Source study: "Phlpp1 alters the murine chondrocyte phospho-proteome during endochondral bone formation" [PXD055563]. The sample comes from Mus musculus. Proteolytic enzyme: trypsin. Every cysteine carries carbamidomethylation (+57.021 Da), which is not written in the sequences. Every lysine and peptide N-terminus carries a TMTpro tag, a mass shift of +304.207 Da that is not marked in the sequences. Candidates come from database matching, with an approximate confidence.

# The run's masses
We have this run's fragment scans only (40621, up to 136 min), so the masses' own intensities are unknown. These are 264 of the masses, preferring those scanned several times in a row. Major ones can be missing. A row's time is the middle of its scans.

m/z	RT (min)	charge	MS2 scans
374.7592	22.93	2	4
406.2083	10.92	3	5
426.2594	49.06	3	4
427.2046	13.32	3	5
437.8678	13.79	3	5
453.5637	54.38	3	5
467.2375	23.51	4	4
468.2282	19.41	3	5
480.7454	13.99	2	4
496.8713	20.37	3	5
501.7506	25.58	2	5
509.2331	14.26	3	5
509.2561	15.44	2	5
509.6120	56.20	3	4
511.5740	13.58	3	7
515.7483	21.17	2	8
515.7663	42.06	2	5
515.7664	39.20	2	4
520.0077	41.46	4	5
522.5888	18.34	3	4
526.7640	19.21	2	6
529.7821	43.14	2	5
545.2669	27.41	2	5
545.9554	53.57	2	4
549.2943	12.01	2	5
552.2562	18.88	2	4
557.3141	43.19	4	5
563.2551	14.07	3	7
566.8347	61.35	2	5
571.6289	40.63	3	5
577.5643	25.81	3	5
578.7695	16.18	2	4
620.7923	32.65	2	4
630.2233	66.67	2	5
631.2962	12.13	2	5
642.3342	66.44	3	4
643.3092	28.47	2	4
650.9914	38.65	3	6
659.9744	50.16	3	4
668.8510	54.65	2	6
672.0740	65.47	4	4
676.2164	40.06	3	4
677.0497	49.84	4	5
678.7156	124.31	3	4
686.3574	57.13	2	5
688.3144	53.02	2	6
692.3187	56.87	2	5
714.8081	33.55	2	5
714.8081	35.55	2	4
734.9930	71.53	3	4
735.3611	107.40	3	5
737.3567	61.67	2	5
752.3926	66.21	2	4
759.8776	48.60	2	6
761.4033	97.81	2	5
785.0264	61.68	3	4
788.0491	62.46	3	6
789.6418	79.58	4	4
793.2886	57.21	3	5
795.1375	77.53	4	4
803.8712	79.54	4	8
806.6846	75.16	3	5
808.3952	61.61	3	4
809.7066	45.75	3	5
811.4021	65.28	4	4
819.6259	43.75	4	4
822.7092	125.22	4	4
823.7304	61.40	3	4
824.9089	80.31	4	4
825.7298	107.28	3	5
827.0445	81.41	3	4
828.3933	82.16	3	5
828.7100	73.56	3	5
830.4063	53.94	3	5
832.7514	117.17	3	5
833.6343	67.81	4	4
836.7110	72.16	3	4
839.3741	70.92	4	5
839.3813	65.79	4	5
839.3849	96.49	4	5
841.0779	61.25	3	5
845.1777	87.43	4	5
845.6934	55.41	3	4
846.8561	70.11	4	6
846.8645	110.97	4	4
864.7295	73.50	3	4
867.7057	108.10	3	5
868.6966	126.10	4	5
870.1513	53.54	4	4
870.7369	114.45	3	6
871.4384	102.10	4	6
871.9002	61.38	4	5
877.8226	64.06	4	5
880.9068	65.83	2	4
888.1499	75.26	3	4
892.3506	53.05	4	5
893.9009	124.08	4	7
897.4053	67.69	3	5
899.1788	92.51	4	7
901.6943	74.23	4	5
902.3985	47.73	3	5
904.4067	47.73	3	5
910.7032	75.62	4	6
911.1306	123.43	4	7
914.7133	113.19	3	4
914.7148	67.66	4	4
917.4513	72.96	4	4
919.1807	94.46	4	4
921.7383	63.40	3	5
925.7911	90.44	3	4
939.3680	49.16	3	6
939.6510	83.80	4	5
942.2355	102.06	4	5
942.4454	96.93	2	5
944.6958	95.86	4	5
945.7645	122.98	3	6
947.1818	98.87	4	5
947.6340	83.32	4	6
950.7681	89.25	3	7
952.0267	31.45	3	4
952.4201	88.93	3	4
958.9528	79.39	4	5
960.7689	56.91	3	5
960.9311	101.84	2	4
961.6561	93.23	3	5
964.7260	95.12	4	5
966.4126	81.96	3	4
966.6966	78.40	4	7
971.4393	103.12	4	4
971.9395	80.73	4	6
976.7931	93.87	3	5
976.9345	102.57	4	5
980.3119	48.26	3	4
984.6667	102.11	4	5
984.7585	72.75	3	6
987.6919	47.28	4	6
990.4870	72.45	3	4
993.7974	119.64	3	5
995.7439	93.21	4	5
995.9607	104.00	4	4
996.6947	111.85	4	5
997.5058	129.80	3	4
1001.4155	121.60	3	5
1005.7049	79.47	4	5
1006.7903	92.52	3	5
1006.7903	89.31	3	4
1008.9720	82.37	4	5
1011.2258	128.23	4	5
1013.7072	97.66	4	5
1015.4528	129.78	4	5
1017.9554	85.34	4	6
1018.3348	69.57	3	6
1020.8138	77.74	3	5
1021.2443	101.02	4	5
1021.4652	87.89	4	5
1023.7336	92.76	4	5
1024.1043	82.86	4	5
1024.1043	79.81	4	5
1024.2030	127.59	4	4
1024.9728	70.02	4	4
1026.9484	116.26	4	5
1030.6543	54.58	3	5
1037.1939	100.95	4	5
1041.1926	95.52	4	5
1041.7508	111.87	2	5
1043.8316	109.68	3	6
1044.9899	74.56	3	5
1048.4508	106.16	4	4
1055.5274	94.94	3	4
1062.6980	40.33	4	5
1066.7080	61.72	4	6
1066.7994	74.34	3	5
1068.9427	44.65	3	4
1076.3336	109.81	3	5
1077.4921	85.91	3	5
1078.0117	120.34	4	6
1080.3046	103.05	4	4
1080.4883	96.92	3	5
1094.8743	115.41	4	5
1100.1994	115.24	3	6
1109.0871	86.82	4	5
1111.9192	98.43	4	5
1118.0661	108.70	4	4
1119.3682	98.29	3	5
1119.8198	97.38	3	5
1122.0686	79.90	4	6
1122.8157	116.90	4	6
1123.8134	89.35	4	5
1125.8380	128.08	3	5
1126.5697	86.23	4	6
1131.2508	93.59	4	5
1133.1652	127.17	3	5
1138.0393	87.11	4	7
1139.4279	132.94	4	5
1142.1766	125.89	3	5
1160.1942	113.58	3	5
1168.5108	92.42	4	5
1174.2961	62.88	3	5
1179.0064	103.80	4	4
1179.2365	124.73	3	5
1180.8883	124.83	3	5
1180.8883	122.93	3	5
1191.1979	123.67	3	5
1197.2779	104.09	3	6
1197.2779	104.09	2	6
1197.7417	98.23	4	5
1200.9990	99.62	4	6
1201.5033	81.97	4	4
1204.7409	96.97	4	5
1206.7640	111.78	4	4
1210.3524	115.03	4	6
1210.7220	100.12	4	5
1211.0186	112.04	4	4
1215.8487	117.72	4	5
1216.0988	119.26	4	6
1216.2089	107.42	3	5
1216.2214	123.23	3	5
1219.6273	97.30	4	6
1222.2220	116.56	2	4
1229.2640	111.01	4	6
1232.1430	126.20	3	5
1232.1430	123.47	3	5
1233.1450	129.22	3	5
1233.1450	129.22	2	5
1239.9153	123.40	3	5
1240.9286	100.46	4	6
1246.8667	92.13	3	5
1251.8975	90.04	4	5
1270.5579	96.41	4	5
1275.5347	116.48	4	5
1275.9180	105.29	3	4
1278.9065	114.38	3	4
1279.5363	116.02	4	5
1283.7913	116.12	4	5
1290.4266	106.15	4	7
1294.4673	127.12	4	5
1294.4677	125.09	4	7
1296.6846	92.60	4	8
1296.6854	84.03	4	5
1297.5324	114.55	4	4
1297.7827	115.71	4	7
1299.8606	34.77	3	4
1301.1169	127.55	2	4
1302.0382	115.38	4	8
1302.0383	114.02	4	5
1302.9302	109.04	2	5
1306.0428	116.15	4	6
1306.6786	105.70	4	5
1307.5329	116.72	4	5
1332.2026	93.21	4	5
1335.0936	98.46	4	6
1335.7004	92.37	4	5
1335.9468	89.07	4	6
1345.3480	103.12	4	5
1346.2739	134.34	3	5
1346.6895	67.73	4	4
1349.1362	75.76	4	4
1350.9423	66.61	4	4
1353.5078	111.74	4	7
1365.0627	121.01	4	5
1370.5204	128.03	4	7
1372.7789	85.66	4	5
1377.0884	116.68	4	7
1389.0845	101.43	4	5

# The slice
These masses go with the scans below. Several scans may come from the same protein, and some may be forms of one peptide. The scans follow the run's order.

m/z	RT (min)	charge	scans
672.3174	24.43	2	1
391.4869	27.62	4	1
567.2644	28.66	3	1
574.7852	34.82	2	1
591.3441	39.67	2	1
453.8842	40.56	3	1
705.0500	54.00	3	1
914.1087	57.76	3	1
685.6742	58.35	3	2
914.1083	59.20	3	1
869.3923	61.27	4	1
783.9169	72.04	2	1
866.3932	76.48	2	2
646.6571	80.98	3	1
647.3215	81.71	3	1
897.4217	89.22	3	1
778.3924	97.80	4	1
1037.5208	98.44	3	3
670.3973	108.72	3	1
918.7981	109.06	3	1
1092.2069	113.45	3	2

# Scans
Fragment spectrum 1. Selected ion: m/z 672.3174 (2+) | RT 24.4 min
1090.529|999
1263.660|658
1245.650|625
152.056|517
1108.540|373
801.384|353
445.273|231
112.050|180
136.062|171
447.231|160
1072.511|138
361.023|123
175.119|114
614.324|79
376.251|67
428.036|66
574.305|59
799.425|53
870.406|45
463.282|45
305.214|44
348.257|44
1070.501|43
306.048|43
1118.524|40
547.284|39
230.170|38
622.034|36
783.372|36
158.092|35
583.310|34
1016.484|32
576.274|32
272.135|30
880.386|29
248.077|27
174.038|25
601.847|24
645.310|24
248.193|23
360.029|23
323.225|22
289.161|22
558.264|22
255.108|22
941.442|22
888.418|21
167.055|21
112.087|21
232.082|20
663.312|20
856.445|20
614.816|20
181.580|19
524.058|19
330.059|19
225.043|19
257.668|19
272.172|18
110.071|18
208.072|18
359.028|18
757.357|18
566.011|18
Fragment annotation: 175.119 [y1]; 289.161 [y2]; 447.231 [y4]; 576.274 [y5]; 801.384 [y7]; 376.251 [b1]; 158.092 [y1-NH3]; 272.135 [y2-NH3]; 558.264 [y5-H2O]; 783.372 [y7-H2O]; 870.406 [y8-H3PO4]; 445.273 [b2-H3PO4]; 799.425 [b5-H3PO4]; 856.445 [b6-H3PO4]; 348.257 [a1]; 663.312 [prec-H2O 2+]; 112.087 [imm. R-NH3]; 305.214 [intact tag]
Top hit: AS[Phospho]PQEGTNR
Probability: 99%
From: Histone-lysine N-methyltransferase EHMT1 (Ehmt1, Q5DW34)

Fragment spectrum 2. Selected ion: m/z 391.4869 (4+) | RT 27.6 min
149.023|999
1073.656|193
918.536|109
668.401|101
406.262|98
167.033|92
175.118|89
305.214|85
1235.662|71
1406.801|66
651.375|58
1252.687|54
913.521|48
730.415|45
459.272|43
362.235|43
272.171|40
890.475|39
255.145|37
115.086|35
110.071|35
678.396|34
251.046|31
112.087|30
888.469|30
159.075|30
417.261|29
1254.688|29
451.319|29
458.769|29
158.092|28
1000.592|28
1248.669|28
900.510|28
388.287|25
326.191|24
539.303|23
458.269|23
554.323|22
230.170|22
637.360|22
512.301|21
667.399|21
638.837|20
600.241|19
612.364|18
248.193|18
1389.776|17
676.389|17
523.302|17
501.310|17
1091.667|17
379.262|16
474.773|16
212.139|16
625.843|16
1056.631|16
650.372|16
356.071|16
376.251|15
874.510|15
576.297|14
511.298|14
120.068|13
Fragment annotation: 175.118 [y1]; 272.171 [y2]; 417.261 [y4 2+]; 474.773 [y5 2+]; 523.302 [y6 2+]; 362.235 [b1]; 730.415 [b4]; 158.092 [y1-NH3]; 255.145 [y2-NH3]; 501.310 [b2-NH3]; 112.087 [imm. R-NH3]; 305.214 [intact tag]
Top hit: GRPDEKPR
Probability: 90%
From: Hepatoma-derived growth factor-related protein 2 (Hdgfl2, Q3UMU9)

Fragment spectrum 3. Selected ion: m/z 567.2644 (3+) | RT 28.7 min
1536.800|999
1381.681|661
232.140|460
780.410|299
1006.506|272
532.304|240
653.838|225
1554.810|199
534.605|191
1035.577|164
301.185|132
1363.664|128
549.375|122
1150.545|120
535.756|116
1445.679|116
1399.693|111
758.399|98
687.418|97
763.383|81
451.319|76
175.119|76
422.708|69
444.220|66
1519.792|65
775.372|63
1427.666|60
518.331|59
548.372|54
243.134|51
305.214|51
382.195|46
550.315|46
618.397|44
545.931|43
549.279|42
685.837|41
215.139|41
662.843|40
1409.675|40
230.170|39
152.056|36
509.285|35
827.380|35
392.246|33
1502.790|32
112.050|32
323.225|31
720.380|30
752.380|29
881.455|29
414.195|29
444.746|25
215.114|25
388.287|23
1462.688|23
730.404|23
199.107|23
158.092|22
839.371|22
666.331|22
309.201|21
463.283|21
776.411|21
Fragment annotation: 175.119 [y1]; 232.140 [y2]; 444.220 [y4]; 422.708 [y7 2+]; 535.756 [y9 2+]; 392.246 [b1]; 463.283 [b2]; 158.092 [y1-NH3]; 215.114 [y2-NH3]; 780.410 [y7-CH4SO]; 827.380 [y7-NH3]; 414.195 [y7-NH3 2+]; 1006.506 [y9-CH4SO]; 532.304 [b3-H3PO4]; 758.399 [b5-H3PO4]; 685.837 [b10-H3PO4 2+]; 534.605 [prec-H3PO4 3+]; 545.931 [prec-CH4SO 3+]; 305.214 [intact tag]
Top hit: SAS[Phospho]PEPM[Oxidation]RPDGR
Probability: 99%
From: Isoform Alpha of Nectin-2 (Nectin2, P32507-2) (or a close relative)

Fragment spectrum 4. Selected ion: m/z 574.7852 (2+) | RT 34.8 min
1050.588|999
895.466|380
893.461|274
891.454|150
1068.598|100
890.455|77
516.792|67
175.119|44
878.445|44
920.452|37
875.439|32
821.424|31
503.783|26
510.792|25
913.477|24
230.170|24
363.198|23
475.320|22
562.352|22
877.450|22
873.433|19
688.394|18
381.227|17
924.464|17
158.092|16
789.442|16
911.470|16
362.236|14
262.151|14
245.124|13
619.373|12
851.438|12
Fragment annotation: 175.119 [y1]; 262.151 [y2]; 363.198 [y3]; 362.236 [b1]; 475.320 [b2]; 562.352 [b3]; 619.373 [b4]; 158.092 [y1-NH3]; 245.124 [y2-NH3]; 688.394 [b5-H3PO4]; 789.442 [b6-H3PO4]
Top hit: GLSGS[Phospho]TSR
Probability: 85%
Also possible: another sequence or form (confidence 15%)
From: Pleckstrin homology domain-containing family A member 7 (Plekha7, Q3UIL6)

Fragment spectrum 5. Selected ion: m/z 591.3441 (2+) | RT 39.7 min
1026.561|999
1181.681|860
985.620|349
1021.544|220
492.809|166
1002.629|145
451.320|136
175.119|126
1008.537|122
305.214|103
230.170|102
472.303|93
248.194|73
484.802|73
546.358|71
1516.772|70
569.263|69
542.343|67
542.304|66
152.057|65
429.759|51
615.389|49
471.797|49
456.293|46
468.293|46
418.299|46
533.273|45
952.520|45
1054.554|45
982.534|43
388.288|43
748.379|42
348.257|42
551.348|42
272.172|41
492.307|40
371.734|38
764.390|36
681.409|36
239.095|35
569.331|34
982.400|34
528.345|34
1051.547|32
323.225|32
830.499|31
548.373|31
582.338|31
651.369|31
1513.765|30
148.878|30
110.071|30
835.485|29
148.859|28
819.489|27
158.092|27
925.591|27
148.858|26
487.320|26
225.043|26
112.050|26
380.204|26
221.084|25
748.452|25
Fragment annotation: 175.119 [y1]; 764.390 [y7]; 418.299 [b1]; 546.358 [b2]; 748.452 [b4]; 819.489 [b5]; 158.092 [y1-NH3]; 528.345 [b2-H2O]; 582.338 [prec-H2O 2+]; 1181.681 [prec]; 305.214 [intact tag]
Top hit: LQTTATSR
Probability: 90%
From: Fatty acid synthase (Fasn, P19096)

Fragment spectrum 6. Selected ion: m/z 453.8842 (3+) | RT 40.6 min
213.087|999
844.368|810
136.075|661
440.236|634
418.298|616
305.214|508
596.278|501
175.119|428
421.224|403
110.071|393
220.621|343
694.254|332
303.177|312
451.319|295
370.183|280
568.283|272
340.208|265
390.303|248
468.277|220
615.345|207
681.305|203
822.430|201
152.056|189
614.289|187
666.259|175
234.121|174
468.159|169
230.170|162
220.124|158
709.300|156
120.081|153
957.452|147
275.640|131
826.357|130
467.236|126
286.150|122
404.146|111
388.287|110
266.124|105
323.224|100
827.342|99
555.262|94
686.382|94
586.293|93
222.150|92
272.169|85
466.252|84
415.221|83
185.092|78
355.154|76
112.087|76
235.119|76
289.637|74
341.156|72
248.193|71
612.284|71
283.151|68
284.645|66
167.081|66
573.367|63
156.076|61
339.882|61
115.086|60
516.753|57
Fragment annotation: 175.119 [y1]; 303.177 [y2]; 440.236 [y3]; 220.621 [y3 2+]; 555.262 [y4]; 612.284 [y5]; 418.298 [b1]; 286.150 [y2-NH3]; 681.305 [y6-H3PO4]; 341.156 [y6-H3PO4 2+]; 844.368 [y7-H3PO4]; 822.430 [b5-H3PO4]; 390.303 [a1]; 421.224 [prec-H3PO4 3+]; 266.124 [HQ internal]; 110.071 [imm. H]; 112.087 [imm. R-NH3]; 136.075 [imm. Y]; 305.214 [intact tag]
Top hit: LYS[Phospho]GDHQR
Probability: 99%
From: Pleckstrin homology domain-containing family A member 7 (Plekha7, Q3UIL6)

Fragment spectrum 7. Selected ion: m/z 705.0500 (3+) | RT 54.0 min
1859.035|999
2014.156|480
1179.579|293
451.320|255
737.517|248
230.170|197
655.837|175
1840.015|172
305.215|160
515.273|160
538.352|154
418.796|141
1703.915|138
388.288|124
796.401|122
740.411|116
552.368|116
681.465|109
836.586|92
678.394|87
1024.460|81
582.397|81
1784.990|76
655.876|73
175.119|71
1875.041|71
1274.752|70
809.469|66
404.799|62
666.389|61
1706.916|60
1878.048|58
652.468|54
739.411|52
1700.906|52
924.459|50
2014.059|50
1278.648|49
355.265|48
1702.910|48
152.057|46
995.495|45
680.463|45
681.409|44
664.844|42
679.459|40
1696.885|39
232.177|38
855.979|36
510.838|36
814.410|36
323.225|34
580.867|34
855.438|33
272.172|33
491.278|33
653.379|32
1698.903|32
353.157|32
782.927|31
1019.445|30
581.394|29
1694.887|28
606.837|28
Fragment annotation: 451.320 [y1]; 538.352 [y2]; 653.379 [y3]; 740.411 [y4]; 855.438 [y5]; 737.517 [b1]; 836.586 [b2]; 418.796 [b2 2+]; 510.838 [b4 2+]; 924.459 [y6-H3PO4]; 995.495 [y7-H3PO4]; 1179.579 [y9-H3PO4]; 1278.648 [y10-H3PO4]; 580.867 [b6-H3PO4 2+]; 739.411 [b9-H3PO4 2+]; 782.927 [b10-H3PO4 2+]; 305.215 [intact tag]
Top hit: KVPSAS[Phospho]DSDSK
Probability: 99%
From: Hepatoma-derived growth factor-related protein 2 (Hdgfl2, Q3UMU9)

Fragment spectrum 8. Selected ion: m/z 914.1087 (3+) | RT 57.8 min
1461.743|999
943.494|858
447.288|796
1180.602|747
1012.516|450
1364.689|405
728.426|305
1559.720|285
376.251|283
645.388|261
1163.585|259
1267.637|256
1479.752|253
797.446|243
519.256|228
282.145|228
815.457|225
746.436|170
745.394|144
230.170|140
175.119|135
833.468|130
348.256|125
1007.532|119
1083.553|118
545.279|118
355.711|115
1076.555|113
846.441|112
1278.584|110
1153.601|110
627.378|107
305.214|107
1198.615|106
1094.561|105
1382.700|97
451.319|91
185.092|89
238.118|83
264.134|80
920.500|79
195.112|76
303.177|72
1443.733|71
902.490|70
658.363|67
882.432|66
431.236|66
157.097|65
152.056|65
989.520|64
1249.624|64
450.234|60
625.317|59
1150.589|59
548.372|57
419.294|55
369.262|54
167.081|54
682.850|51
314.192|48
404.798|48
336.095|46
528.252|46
Fragment annotation: 175.119 [y1]; 303.177 [y3]; 431.236 [y4]; 545.279 [y5]; 658.363 [y6]; 745.394 [y7]; 846.441 [y8]; 943.494 [y9]; 1278.584 [y12]; 1559.720 [y15]; 376.251 [b1]; 447.288 [b2]; 645.388 [b4]; 746.436 [b5]; 833.468 [b6]; 920.500 [b7]; 1007.532 [b8]; 1094.561 [b9]; 528.252 [y5-NH3]; 1012.516 [y10-H3PO4]; 1083.553 [y11-H3PO4]; 1180.602 [y12-H3PO4]; 1267.637 [y13-H3PO4]; 1364.689 [y14-H3PO4]; 682.850 [y14-H3PO4 2+]; 1461.743 [y15-H3PO4]; 627.378 [b4-H2O]; 728.426 [b5-H2O]; 815.457 [b6-H2O]; 902.490 [b7-H2O]; 989.520 [b8-H2O]; 1076.555 [b9-H2O]; 1163.585 [b10-H2O]; 348.256 [a1]; 419.294 [a2]; 157.097 [SP-CO internal]; 167.081 [SP-H2O internal]; 185.092 [SP internal]; 195.112 [PP internal]; 264.134 [SPP-H2O internal]; 282.145 [SPP internal]; 336.095 [PAS[Phospho] internal]; 450.234 [PPSPA internal]; 305.214 [intact tag]
Top hit: AAPTTSSSSSPPSPAS[Phospho]PTSLNQGAR
Probability: 98%
From: Sickle tail protein (Skt, A2AQ25)

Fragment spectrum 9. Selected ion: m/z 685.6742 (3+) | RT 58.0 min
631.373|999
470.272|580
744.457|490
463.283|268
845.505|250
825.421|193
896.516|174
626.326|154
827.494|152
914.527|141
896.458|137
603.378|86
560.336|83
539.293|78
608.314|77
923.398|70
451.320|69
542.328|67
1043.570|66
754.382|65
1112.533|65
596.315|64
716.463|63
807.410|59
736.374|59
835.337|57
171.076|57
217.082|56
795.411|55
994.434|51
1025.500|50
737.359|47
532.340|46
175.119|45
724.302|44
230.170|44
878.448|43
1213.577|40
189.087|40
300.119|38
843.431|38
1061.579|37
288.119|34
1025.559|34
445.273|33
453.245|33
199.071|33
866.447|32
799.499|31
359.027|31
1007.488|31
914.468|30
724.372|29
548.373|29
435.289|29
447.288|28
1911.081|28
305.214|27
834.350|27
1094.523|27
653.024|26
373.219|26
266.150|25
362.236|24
Fragment annotation: 175.119 [y1]; 373.219 [y3]; 470.272 [y4]; 724.302 [y6]; 923.398 [y8]; 994.434 [y9]; 362.236 [b1]; 463.283 [b2]; 560.336 [b3]; 631.373 [b4]; 744.457 [b5]; 845.505 [b6]; 1061.579 [b8]; 453.245 [y4-NH3]; 539.293 [y5-H3PO4]; 626.326 [y6-H3PO4]; 754.382 [y7-H3PO4]; 834.350 [y7-H2O]; 835.337 [y7-NH3]; 825.421 [y8-H3PO4]; 896.458 [y9-H3PO4]; 1025.500 [y10-H3PO4]; 1112.533 [y11-H3PO4]; 1213.577 [y12-H3PO4]; 445.273 [b2-H2O]; 542.328 [b3-H2O]; 827.494 [b6-H2O]; 914.527 [b7-H2O]; 1043.570 [b8-H2O]; 435.289 [a2]; 532.340 [a3]; 603.378 [a4]; 716.463 [a5]; 171.076 [TS-H2O internal]; 189.087 [TS internal]; 199.071 [SE-H2O internal]; 217.082 [SE internal]; 288.119 [SEA internal]; 305.214 [intact tag]
Top hit: GTPALTSEAAQSS[Phospho]PPTR
Probability: 98%
From: Ras-associating and dilute domain-containing protein (Radil, Q69Z89)

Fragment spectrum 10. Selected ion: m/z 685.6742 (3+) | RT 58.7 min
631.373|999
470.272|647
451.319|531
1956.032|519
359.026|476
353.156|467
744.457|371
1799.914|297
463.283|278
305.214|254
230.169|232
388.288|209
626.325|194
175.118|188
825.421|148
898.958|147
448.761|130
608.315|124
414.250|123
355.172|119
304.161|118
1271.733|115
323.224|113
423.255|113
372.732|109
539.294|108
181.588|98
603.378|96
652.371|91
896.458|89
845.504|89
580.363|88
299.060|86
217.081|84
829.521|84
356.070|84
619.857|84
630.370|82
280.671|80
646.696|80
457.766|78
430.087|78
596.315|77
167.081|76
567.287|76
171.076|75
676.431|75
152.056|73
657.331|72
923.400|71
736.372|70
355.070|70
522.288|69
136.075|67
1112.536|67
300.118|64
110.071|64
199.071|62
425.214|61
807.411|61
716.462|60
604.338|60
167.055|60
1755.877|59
Same precursor as scan 9. Shared peaks include scan 9's b2, b4, b5, b6, y1, y4 and y8.
Fragment annotation: 175.118 [y1]; 470.272 [y4]; 923.400 [y8]; 463.283 [b2]; 631.373 [b4]; 744.457 [b5]; 845.504 [b6]; 539.294 [y5-H3PO4]; 626.325 [y6-H3PO4]; 825.421 [y8-H3PO4]; 896.458 [y9-H3PO4]; 1112.536 [y11-H3PO4]; 603.378 [a4]; 716.462 [a5]; 305.214 [intact tag]
Top hit: GTPALTSEAAQSS[Phospho]PPTR
Probability: 90%
Also possible: GTPALTSEAAQS[Phospho]SPPTR (confidence 5%)
Same sequence; the site is what is uncertain.
From: Ras-associating and dilute domain-containing protein (Radil, Q69Z89)

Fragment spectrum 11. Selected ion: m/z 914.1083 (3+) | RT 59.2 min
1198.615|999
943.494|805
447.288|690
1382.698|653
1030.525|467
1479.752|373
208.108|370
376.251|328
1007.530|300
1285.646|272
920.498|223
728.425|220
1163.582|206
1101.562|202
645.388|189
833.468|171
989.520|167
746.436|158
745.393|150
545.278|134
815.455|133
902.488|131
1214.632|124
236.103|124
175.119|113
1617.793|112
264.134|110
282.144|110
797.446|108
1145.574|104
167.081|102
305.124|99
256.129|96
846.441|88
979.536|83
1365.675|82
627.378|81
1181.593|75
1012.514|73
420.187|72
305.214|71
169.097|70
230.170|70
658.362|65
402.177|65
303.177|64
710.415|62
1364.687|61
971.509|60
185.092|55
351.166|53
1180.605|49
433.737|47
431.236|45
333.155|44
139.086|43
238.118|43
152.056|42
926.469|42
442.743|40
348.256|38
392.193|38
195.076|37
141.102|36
Same precursor as scan 8. A modification may sit on another residue here, which would move the fragments between the two sites. Recurring here: scan 8's y1, y3, y4, y5, y6, y7, y8 and y9.
Fragment annotation: 175.119 [y1]; 303.177 [y3]; 431.236 [y4]; 545.278 [y5]; 658.362 [y6]; 745.393 [y7]; 846.441 [y8]; 943.494 [y9]; 1030.525 [y10]; 1101.562 [y11]; 1198.615 [y12]; 1285.646 [y13]; 1382.698 [y14]; 1479.752 [y15]; 376.251 [b1]; 447.288 [b2]; 645.388 [b4]; 746.436 [b5]; 833.468 [b6]; 920.498 [b7]; 1007.530 [b8]; 926.469 [y9-NH3]; 1012.514 [y10-H2O]; 1180.605 [y12-H2O]; 1181.593 [y12-NH3]; 1364.687 [y14-H2O]; 1365.675 [y14-NH3]; 627.378 [b4-H2O]; 728.425 [b5-H2O]; 815.455 [b6-H2O]; 902.488 [b7-H2O]; 989.520 [b8-H2O]; 1163.582 [b10-H3PO4]; 348.256 [a1]; 979.536 [a8]; 141.102 [AP-CO internal]; 167.081 [PS-H2O internal]; 169.097 [AP internal]; 185.092 [PS internal]; 238.118 [SPA-H2O internal]; 256.129 [SPA internal]; 264.134 [PPS-H2O internal]; 282.144 [PPS internal]; 305.214 [intact tag]
Top hit: AAPTTSSSSS[Phospho]PPSPASPTSLNQGAR
Probability: 90%
Also possible: AAPTTSSSS[Phospho]SPPSPASPTSLNQGAR (confidence 10%)
Same sequence; the site is what is uncertain.
From: Sickle tail protein (Skt, A2AQ25)

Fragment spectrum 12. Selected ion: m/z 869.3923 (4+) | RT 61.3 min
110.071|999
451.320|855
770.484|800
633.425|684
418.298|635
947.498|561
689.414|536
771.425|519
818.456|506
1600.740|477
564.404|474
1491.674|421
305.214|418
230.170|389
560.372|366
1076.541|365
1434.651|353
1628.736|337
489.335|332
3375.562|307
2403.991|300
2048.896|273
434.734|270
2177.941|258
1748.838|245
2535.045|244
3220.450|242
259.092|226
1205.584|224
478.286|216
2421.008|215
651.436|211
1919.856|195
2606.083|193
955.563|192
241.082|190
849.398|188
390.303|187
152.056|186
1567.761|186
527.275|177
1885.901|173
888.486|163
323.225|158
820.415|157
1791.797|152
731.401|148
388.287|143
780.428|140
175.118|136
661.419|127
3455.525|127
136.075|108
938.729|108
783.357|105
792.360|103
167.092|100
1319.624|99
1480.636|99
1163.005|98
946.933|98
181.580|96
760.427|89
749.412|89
Fragment annotation: 451.320 [y1]; 564.404 [y2]; 731.401 [y3]; 434.734 [y4 2+]; 527.275 [y7 2+]; 418.298 [b1]; 489.335 [b2]; 560.372 [b3]; 689.414 [b4]; 818.456 [b5]; 947.498 [b6]; 1076.541 [b7]; 1205.584 [b8]; 1319.624 [b9]; 1434.651 [b10]; 1491.674 [b11]; 1628.736 [b12]; 1791.797 [b13]; 1919.856 [b14]; 2048.896 [b15]; 2177.941 [b16]; 633.425 [y3-H3PO4]; 770.484 [y4-H3PO4]; 955.563 [y7-H3PO4]; 478.286 [y7-H3PO4 2+]; 1748.838 [y13-H3PO4]; 1885.901 [y14-H3PO4]; 2403.991 [b18-H2O]; 390.303 [a1]; 661.419 [a4]; 1600.740 [a12]; 241.082 [EE-H2O internal]; 259.092 [EE internal]; 110.071 [imm. H]; 136.075 [imm. Y]; 305.214 [intact tag]
Top hit: IAAEEEEENDGHYQEEEDGGAHS[Phospho]LK
Probability: 99%
From: Autophagy-related protein 2 homolog B (Atg2b, Q80XK6)

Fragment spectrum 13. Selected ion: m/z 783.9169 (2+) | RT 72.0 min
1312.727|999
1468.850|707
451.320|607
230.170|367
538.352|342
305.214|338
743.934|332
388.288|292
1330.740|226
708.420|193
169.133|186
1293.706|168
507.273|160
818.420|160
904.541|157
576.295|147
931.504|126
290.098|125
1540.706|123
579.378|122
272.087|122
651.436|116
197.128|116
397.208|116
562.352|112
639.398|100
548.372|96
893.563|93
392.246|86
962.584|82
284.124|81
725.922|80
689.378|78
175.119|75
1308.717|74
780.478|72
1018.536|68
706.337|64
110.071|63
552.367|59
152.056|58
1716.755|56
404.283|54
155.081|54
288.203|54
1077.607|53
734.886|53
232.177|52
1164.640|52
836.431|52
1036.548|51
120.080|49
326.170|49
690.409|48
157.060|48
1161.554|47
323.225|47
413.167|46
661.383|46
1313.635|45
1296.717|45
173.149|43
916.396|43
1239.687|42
Fragment annotation: 451.320 [y1]; 538.352 [y2]; 651.436 [y3]; 780.478 [y4]; 893.563 [y5]; 392.246 [b1]; 507.273 [b2]; 916.396 [b5]; 962.584 [y6-H3PO4]; 1077.607 [y7-H3PO4]; 576.295 [b3-H3PO4]; 689.378 [b4-H3PO4]; 818.420 [b5-H3PO4]; 931.504 [b6-H3PO4]; 1018.536 [b7-H3PO4]; 305.214 [intact tag]
Top hit: SDS[Phospho]LEISK
Probability: 99%
From: Alpha-1,3-mannosyl-glycoprotein 4-beta-N-acetylglucosaminyltransferase A (Mgat4a, Q812G0)

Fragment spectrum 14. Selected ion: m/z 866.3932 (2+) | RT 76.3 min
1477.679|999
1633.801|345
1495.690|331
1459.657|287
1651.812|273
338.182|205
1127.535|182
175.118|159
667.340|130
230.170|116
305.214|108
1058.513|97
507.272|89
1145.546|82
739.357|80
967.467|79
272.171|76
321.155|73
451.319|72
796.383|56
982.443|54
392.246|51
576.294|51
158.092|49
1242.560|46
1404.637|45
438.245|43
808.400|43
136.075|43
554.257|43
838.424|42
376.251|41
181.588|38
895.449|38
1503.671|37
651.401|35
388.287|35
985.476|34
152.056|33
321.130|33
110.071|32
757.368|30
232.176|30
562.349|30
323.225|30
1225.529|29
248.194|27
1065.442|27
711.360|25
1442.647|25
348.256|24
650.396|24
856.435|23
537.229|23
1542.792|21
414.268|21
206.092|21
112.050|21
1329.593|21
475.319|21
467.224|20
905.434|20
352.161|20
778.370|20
Fragment annotation: 175.118 [y1]; 338.182 [y2]; 467.224 [y3]; 554.257 [y4]; 667.340 [y5]; 796.383 [y6]; 895.449 [y7]; 1058.513 [y8]; 392.246 [b1]; 507.272 [b2]; 1065.442 [b6]; 158.092 [y1-NH3]; 321.155 [y2-NH3]; 537.229 [y4-NH3]; 778.370 [y6-H2O]; 1127.535 [y9-H3PO4]; 1242.560 [y10-H3PO4]; 576.294 [b3-H3PO4]; 739.357 [b4-H3PO4]; 838.424 [b5-H3PO4]; 967.467 [b6-H3PO4]; 136.075 [imm. Y]; 305.214 [intact tag]
Top hit: SDS[Phospho]YVELSEYR
Probability: 99%
From: Nuclear cap-binding protein subunit 2 (Ncbp2, Q9CQ49)

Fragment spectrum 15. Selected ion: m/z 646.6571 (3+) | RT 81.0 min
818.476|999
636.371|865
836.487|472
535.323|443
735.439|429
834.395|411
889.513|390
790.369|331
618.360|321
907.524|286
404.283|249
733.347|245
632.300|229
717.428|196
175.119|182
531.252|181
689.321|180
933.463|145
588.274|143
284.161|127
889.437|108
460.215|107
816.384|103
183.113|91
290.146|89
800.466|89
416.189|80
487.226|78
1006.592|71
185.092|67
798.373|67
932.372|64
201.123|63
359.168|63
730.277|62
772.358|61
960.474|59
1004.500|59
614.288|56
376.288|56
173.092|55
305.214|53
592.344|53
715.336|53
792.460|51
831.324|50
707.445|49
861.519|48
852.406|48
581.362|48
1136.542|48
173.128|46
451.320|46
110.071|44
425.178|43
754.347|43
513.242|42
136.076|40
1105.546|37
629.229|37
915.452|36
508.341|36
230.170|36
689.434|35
Fragment annotation: 175.119 [y1]; 290.146 [y2]; 629.229 [y5]; 730.277 [y6]; 831.324 [y7]; 932.372 [y8]; 404.283 [b1]; 535.323 [b2]; 636.371 [b3]; 735.439 [b4]; 836.487 [b5]; 907.524 [b6]; 1006.592 [b7]; 359.168 [y3-H3PO4]; 460.215 [y4-H3PO4]; 531.252 [y5-H3PO4]; 632.300 [y6-H3PO4]; 733.347 [y7-H3PO4]; 834.395 [y8-H3PO4]; 933.463 [y9-H3PO4]; 1004.500 [y10-H3PO4]; 1105.546 [y11-H3PO4]; 618.360 [b3-H2O]; 717.428 [b4-H2O]; 818.476 [b5-H2O]; 889.513 [b6-H2O]; 376.288 [a1]; 707.445 [a4]; 173.092 [TA internal]; 173.128 [TV-CO internal]; 183.113 [TV-H2O internal]; 201.123 [TV internal]; 305.214 [intact tag]
Top hit: VMTVTAVTTTATS[Phospho]DR
Probability: 95%
From: Hepatoma-derived growth factor-related protein 2 (Hdgfl2, Q3UMU9)

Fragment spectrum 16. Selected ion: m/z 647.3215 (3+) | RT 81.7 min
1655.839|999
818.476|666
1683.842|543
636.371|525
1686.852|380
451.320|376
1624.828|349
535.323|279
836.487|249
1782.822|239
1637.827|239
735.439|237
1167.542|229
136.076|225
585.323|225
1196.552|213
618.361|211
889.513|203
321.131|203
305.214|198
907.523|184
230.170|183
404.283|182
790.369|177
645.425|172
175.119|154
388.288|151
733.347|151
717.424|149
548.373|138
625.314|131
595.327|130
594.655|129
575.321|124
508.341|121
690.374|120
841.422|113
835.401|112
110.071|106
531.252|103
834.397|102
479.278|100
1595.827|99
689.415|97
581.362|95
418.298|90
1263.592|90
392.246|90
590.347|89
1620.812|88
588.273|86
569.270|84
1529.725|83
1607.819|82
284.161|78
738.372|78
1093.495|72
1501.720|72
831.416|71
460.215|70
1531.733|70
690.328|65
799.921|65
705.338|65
Fragment annotation: 175.119 [y1]; 404.283 [b1]; 535.323 [b2]; 636.371 [b3]; 735.439 [b4]; 836.487 [b5]; 907.523 [b6]; 460.215 [y4-H3PO4]; 531.252 [y5-H3PO4]; 733.347 [y7-H3PO4]; 834.397 [y8-H3PO4]; 618.361 [b3-H2O]; 717.424 [b4-H2O]; 818.476 [b5-H2O]; 889.513 [b6-H2O]; 305.214 [intact tag]; 835.401 [y8-H3PO4 isotope]
Top hit: VMTVTAVTTTATS[Phospho]DR at M+2
Probability: 55%
Also possible: VMTVTAVTTTAT[Phospho]SDR at M+2 (confidence 25%); another sequence or form (confidence 20%)
Same sequence; the site is what is uncertain.
From: Hepatoma-derived growth factor-related protein 2 (Hdgfl2, Q3UMU9)

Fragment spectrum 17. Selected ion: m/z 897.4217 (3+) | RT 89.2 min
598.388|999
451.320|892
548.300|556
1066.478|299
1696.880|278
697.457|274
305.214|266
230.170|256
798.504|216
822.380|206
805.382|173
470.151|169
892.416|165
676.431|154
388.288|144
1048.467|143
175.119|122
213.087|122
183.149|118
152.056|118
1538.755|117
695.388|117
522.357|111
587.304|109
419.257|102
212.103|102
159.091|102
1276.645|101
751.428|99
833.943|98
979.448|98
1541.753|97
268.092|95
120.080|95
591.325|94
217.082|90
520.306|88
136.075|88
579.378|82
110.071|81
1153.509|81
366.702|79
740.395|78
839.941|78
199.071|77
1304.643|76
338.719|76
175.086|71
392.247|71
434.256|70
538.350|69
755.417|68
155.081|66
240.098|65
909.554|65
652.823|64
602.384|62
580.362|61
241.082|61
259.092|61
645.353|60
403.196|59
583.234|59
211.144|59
Fragment annotation: 451.320 [y1]; 598.388 [y2]; 697.457 [y3]; 798.504 [y4]; 419.257 [b1]; 548.300 [b2]; 645.353 [b3]; 805.382 [b4]; 892.416 [b5]; 979.448 [b6]; 1066.478 [b7]; 1153.509 [b8]; 1304.643 [y8-NH3]; 652.823 [y8-NH3 2+]; 1048.467 [b7-H2O]; 520.306 [a2]; 199.071 [SE-H2O internal]; 217.082 [SE internal]; 120.080 [imm. F]; 305.214 [intact tag]
Top hit: NEPCSSSSSES[Phospho]DLQTVFK
Probability: 55%
Also possible: NEPCSSSSS[Phospho]ESDLQTVFK (confidence 40%)
Same sequence; the site is what is uncertain.
From: Putative E3 ubiquitin-protein ligase UBR7 (Ubr7, Q8BU04)

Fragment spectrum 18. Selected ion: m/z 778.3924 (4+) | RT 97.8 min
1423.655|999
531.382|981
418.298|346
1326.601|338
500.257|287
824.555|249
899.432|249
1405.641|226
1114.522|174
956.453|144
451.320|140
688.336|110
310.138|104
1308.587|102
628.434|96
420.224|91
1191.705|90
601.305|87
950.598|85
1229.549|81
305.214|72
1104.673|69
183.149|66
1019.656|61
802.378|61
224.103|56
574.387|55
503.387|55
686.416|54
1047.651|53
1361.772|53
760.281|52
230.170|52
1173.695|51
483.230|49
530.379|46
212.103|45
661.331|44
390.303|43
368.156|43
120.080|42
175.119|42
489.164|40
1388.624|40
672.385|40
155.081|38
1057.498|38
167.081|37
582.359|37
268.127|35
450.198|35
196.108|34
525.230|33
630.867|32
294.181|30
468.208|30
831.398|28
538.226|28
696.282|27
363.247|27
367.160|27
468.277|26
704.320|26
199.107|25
Fragment annotation: 175.119 [y1]; 500.257 [y4]; 601.305 [y5]; 688.336 [y6]; 802.378 [y7]; 899.432 [y8]; 956.453 [y9]; 1057.498 [y10]; 1114.522 [y11]; 1229.549 [y12]; 1326.601 [y13]; 1423.655 [y14]; 418.298 [b1]; 531.382 [b2]; 628.434 [b3]; 824.555 [b5]; 483.230 [y4-NH3]; 1308.587 [y13-H2O]; 1405.641 [y14-H2O]; 950.598 [b7-H3PO4]; 1047.651 [b8-H3PO4]; 1104.673 [b9-H3PO4]; 1191.705 [b10-H3PO4]; 390.303 [a1]; 503.387 [a2]; 155.081 [PG internal]; 199.107 [TP internal]; 212.103 [PN internal]; 294.181 [PPV internal]; 310.138 [PPD internal]; 367.160 [PPDG internal]; 468.208 [PPDGT internal]; 525.230 [PPDGTG internal]; 305.214 [intact tag]
Top hit: LIPPVGS[Phospho]PGSSTPLPPDGTGPNSTPNNR
Probability: 95%
From: B-cell CLL/lymphoma 9 protein (Bcl9, Q9D219)

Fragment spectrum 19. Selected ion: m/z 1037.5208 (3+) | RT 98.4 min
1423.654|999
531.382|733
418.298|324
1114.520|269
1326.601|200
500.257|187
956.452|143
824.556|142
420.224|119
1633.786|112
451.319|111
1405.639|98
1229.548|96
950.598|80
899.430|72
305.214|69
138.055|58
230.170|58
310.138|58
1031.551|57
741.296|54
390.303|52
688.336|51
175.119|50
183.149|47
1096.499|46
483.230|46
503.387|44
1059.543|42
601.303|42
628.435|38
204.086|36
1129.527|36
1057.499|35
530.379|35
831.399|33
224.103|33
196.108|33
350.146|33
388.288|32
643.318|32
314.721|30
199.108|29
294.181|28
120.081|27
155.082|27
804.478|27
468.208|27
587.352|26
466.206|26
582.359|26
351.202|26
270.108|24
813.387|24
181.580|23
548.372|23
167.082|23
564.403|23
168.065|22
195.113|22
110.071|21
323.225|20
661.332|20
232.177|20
The same neutral mass as scan 18, in a different charge state. Shared peaks include that scan's y6, y8, y9, y10, y11, y12, y13 and y14.
Fragment annotation: 175.119 [y1]; 500.257 [y4]; 601.303 [y5]; 688.336 [y6]; 899.430 [y8]; 956.452 [y9]; 1057.499 [y10]; 1114.520 [y11]; 1229.548 [y12]; 1326.601 [y13]; 1423.654 [y14]; 1633.786 [y16]; 418.298 [b1]; 531.382 [b2]; 628.435 [b3]; 824.556 [b5]; 483.230 [y4-NH3]; 1405.639 [y14-H2O]; 950.598 [b7-H3PO4]; 390.303 [a1]; 503.387 [a2]; 155.082 [PG internal]; 195.113 [PP internal]; 199.108 [TP internal]; 270.108 [PDG internal]; 294.181 [PPV internal]; 310.138 [PPD internal]; 351.202 [PPVG internal]; 468.208 [PPDGT internal]; 305.214 [intact tag]
Top hit: LIPPVGS[Phospho]PGSSTPLPPDGTGPNSTPNNR
Probability: 80%
Also possible: LIPPVGSPGSST[Phospho]PLPPDGTGPNSTPNNR (confidence 10%); LIPPVGSPGS[Phospho]STPLPPDGTGPNSTPNNR (confidence 5%)
Same sequence; the site is what is uncertain.
From: B-cell CLL/lymphoma 9 protein (Bcl9, Q9D219)

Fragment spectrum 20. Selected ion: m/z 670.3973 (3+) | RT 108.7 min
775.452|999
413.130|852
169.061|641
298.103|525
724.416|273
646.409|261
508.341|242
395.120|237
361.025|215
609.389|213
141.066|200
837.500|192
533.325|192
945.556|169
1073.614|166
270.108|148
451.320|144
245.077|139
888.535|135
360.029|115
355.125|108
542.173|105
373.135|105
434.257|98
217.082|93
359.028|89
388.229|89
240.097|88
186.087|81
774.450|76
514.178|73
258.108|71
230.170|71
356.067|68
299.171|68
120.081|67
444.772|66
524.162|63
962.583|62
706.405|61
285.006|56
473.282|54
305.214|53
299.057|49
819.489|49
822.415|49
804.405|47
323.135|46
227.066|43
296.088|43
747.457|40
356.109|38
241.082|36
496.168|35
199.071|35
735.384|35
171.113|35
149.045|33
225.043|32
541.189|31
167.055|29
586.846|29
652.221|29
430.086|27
Fragment annotation: 451.320 [y1]; 508.341 [y2]; 609.389 [y3]; 724.416 [y4]; 837.500 [y5]; 434.257 [b1]; 533.325 [b2]; 646.409 [b3]; 775.452 [b4]; 888.535 [b5]; 945.556 [b6]; 1073.614 [b7]; 706.405 [y4-H2O]; 819.489 [y5-H2O]; 747.457 [a4]; 299.171 [LGQ internal]; 305.214 [intact tag]
Top hit: EVLELGQVLDTGK
Probability: 99%
From: Protein canopy homolog 4 (Cnpy4, Q8BQ47)

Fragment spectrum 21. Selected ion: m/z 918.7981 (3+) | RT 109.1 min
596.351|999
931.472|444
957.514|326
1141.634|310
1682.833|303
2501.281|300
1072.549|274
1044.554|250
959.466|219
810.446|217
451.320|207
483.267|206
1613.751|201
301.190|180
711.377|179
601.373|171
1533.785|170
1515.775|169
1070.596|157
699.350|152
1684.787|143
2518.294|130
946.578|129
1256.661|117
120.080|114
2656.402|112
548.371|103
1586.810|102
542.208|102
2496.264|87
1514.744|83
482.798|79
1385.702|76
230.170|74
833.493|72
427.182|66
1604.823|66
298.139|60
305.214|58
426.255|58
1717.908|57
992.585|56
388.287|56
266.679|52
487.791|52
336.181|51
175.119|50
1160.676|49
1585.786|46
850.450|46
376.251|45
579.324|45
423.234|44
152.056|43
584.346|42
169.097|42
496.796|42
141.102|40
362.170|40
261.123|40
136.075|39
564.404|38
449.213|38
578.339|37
Fragment annotation: 175.119 [y1]; 483.267 [y5]; 596.351 [y6]; 711.377 [y7]; 810.446 [y8]; 957.514 [y9]; 1070.596 [y10]; 1141.634 [y11]; 1256.661 [y12]; 1385.702 [y13]; 1514.744 [y14]; 1585.786 [y15]; 1682.833 [y16]; 376.251 [b1]; 266.679 [b2 2+]; 699.350 [b3]; 959.466 [b5]; 1072.549 [b6]; 1613.751 [b11]; 1684.787 [b12]; 579.324 [y6-NH3]; 601.373 [b3-H3PO4]; 301.190 [b3-H3PO4 2+]; 487.791 [b6-H3PO4 2+]; 1515.775 [b11-H3PO4]; 1586.810 [b12-H3PO4]; 850.450 [b13-H3PO4 2+]; 931.472 [a5]; 1044.554 [a6]; 141.102 [PA-CO internal]; 169.097 [PA internal]; 261.123 [PY internal]; 298.139 [PAE internal]; 362.170 [FVD internal]; 427.182 [PAEE internal]; 542.208 [PAEED internal]; 120.080 [imm. F]; 136.075 [imm. Y]; 305.214 [intact tag]
Top hit: ARS[Phospho]PYLPAEEDALFVDLPGGPR
Probability: 99%
From: Pleckstrin homology domain-containing family A member 7 (Plekha7, Q3UIL6)

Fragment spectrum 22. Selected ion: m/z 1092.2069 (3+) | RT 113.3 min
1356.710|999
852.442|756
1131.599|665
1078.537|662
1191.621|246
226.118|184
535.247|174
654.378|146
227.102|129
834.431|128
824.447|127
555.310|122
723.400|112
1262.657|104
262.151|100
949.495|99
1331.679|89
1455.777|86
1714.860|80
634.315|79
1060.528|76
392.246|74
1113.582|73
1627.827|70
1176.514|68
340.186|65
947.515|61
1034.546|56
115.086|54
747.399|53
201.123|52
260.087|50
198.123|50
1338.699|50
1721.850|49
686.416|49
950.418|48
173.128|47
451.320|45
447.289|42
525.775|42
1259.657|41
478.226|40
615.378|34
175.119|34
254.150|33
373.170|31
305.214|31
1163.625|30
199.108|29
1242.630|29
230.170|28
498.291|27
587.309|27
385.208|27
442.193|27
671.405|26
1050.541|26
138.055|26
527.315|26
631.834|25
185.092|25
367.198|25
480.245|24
Fragment annotation: 175.119 [y1]; 262.151 [y2]; 478.226 [y4]; 535.247 [y5]; 634.315 [y6]; 747.399 [y7]; 834.431 [y8]; 947.515 [y9]; 1034.546 [y10]; 1131.599 [y11]; 1259.657 [y12]; 1356.710 [y13]; 1455.777 [y14]; 1627.827 [y16]; 1714.860 [y17]; 392.246 [b1]; 555.310 [b2]; 654.378 [b3]; 950.418 [b5]; 1176.514 [b7]; 1113.582 [y11-H2O]; 1242.630 [y12-NH3]; 1338.699 [y13-H2O]; 723.400 [b4-H3PO4]; 852.442 [b5-H3PO4]; 949.495 [b6-H3PO4]; 1078.537 [b7-H3PO4]; 1191.621 [b8-H3PO4]; 1262.657 [b9-H3PO4]; 1721.850 [b14-H3PO4]; 527.315 [a2]; 173.128 [SL-CO internal]; 185.092 [PS internal]; 198.123 [PQ-CO internal]; 199.108 [EP-CO internal]; 201.123 [SL internal]; 226.118 [PQ internal]; 227.102 [EP internal]; 260.087 [SGD internal]; 340.186 [PEL internal]; 373.170 [LSGD internal]; 385.208 [PSLS internal]; 498.291 [PSLSL internal]; 305.214 [intact tag]
Top hit: SYVS[Phospho]EPELASLSGDVPQPSLSLVGSESR
Probability: 99%
From: Pleckstrin homology domain-containing family A member 7 (Plekha7, Q3UIL6)

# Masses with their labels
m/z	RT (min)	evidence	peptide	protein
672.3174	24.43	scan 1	AS[Phospho]PQEGTNR	Ehmt1
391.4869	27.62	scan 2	GRPDEKPR	Hdgfl2
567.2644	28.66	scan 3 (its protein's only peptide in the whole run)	SAS[Phospho]PEPM[Oxidation]RPDGR	Nectin2 (or a close relative) (rests on one peptide)
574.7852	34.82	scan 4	GLSGS[Phospho]TSR	Plekha7
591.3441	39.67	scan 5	LQTTATSR	Fasn
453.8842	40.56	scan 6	LYS[Phospho]GDHQR	Plekha7
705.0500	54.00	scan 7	KVPSAS[Phospho]DSDSK	Hdgfl2
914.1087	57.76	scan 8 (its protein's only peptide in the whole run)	AAPTTSSSSSPPSPAS[Phospho]PTSLNQGAR	Skt (rests on one peptide)
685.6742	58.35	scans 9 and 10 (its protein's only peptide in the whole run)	GTPALTSEAAQSS[Phospho]PPTR	Radil (rests on one peptide)
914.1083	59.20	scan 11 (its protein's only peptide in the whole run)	AAPTTSSSSS[Phospho]PPSPASPTSLNQGAR (site uncertain)	Skt (rests on one peptide)
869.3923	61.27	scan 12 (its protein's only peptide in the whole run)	IAAEEEEENDGHYQEEEDGGAHS[Phospho]LK	Atg2b (rests on one peptide)
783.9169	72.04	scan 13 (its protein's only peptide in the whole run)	SDS[Phospho]LEISK	Mgat4a (rests on one peptide)
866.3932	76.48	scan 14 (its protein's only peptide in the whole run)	SDS[Phospho]YVELSEYR	Ncbp2 (rests on one peptide)
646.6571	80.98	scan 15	VMTVTAVTTTATS[Phospho]DR	Hdgfl2
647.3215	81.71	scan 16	VMTVTAVTTTATS[Phospho]DR at M+2 (site uncertain)	Hdgfl2
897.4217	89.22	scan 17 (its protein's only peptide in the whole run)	NEPCSSSSSES[Phospho]DLQTVFK (site uncertain)	Ubr7 (rests on one peptide)
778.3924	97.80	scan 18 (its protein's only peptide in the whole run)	LIPPVGS[Phospho]PGSSTPLPPDGTGPNSTPNNR	Bcl9 (rests on one peptide)
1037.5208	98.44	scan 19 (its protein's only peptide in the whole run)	LIPPVGS[Phospho]PGSSTPLPPDGTGPNSTPNNR (site uncertain)	Bcl9 (rests on one peptide)
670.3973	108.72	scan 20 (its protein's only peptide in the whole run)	EVLELGQVLDTGK	Cnpy4 (rests on one peptide)
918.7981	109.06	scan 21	ARS[Phospho]PYLPAEEDALFVDLPGGPR	Plekha7
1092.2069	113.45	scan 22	SYVS[Phospho]EPELASLSGDVPQPSLSLVGSESR	Plekha7

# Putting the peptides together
- Scans 2, 7, 15 and 16: 3 peptides of Hepatoma-derived growth factor-related protein 2 (Hdgfl2, Q3UMU9). These scans cover residues 125-139, 226-236 and 430-437 of its 669 residues.
- Scans 4, 6, 21 and 22: 4 peptides of Pleckstrin homology domain-containing family A member 7 (Plekha7, Q3UIL6). These scans cover residues 360-381, 980-1007, 1015-1022 and 1058-1065 of its 1118 residues.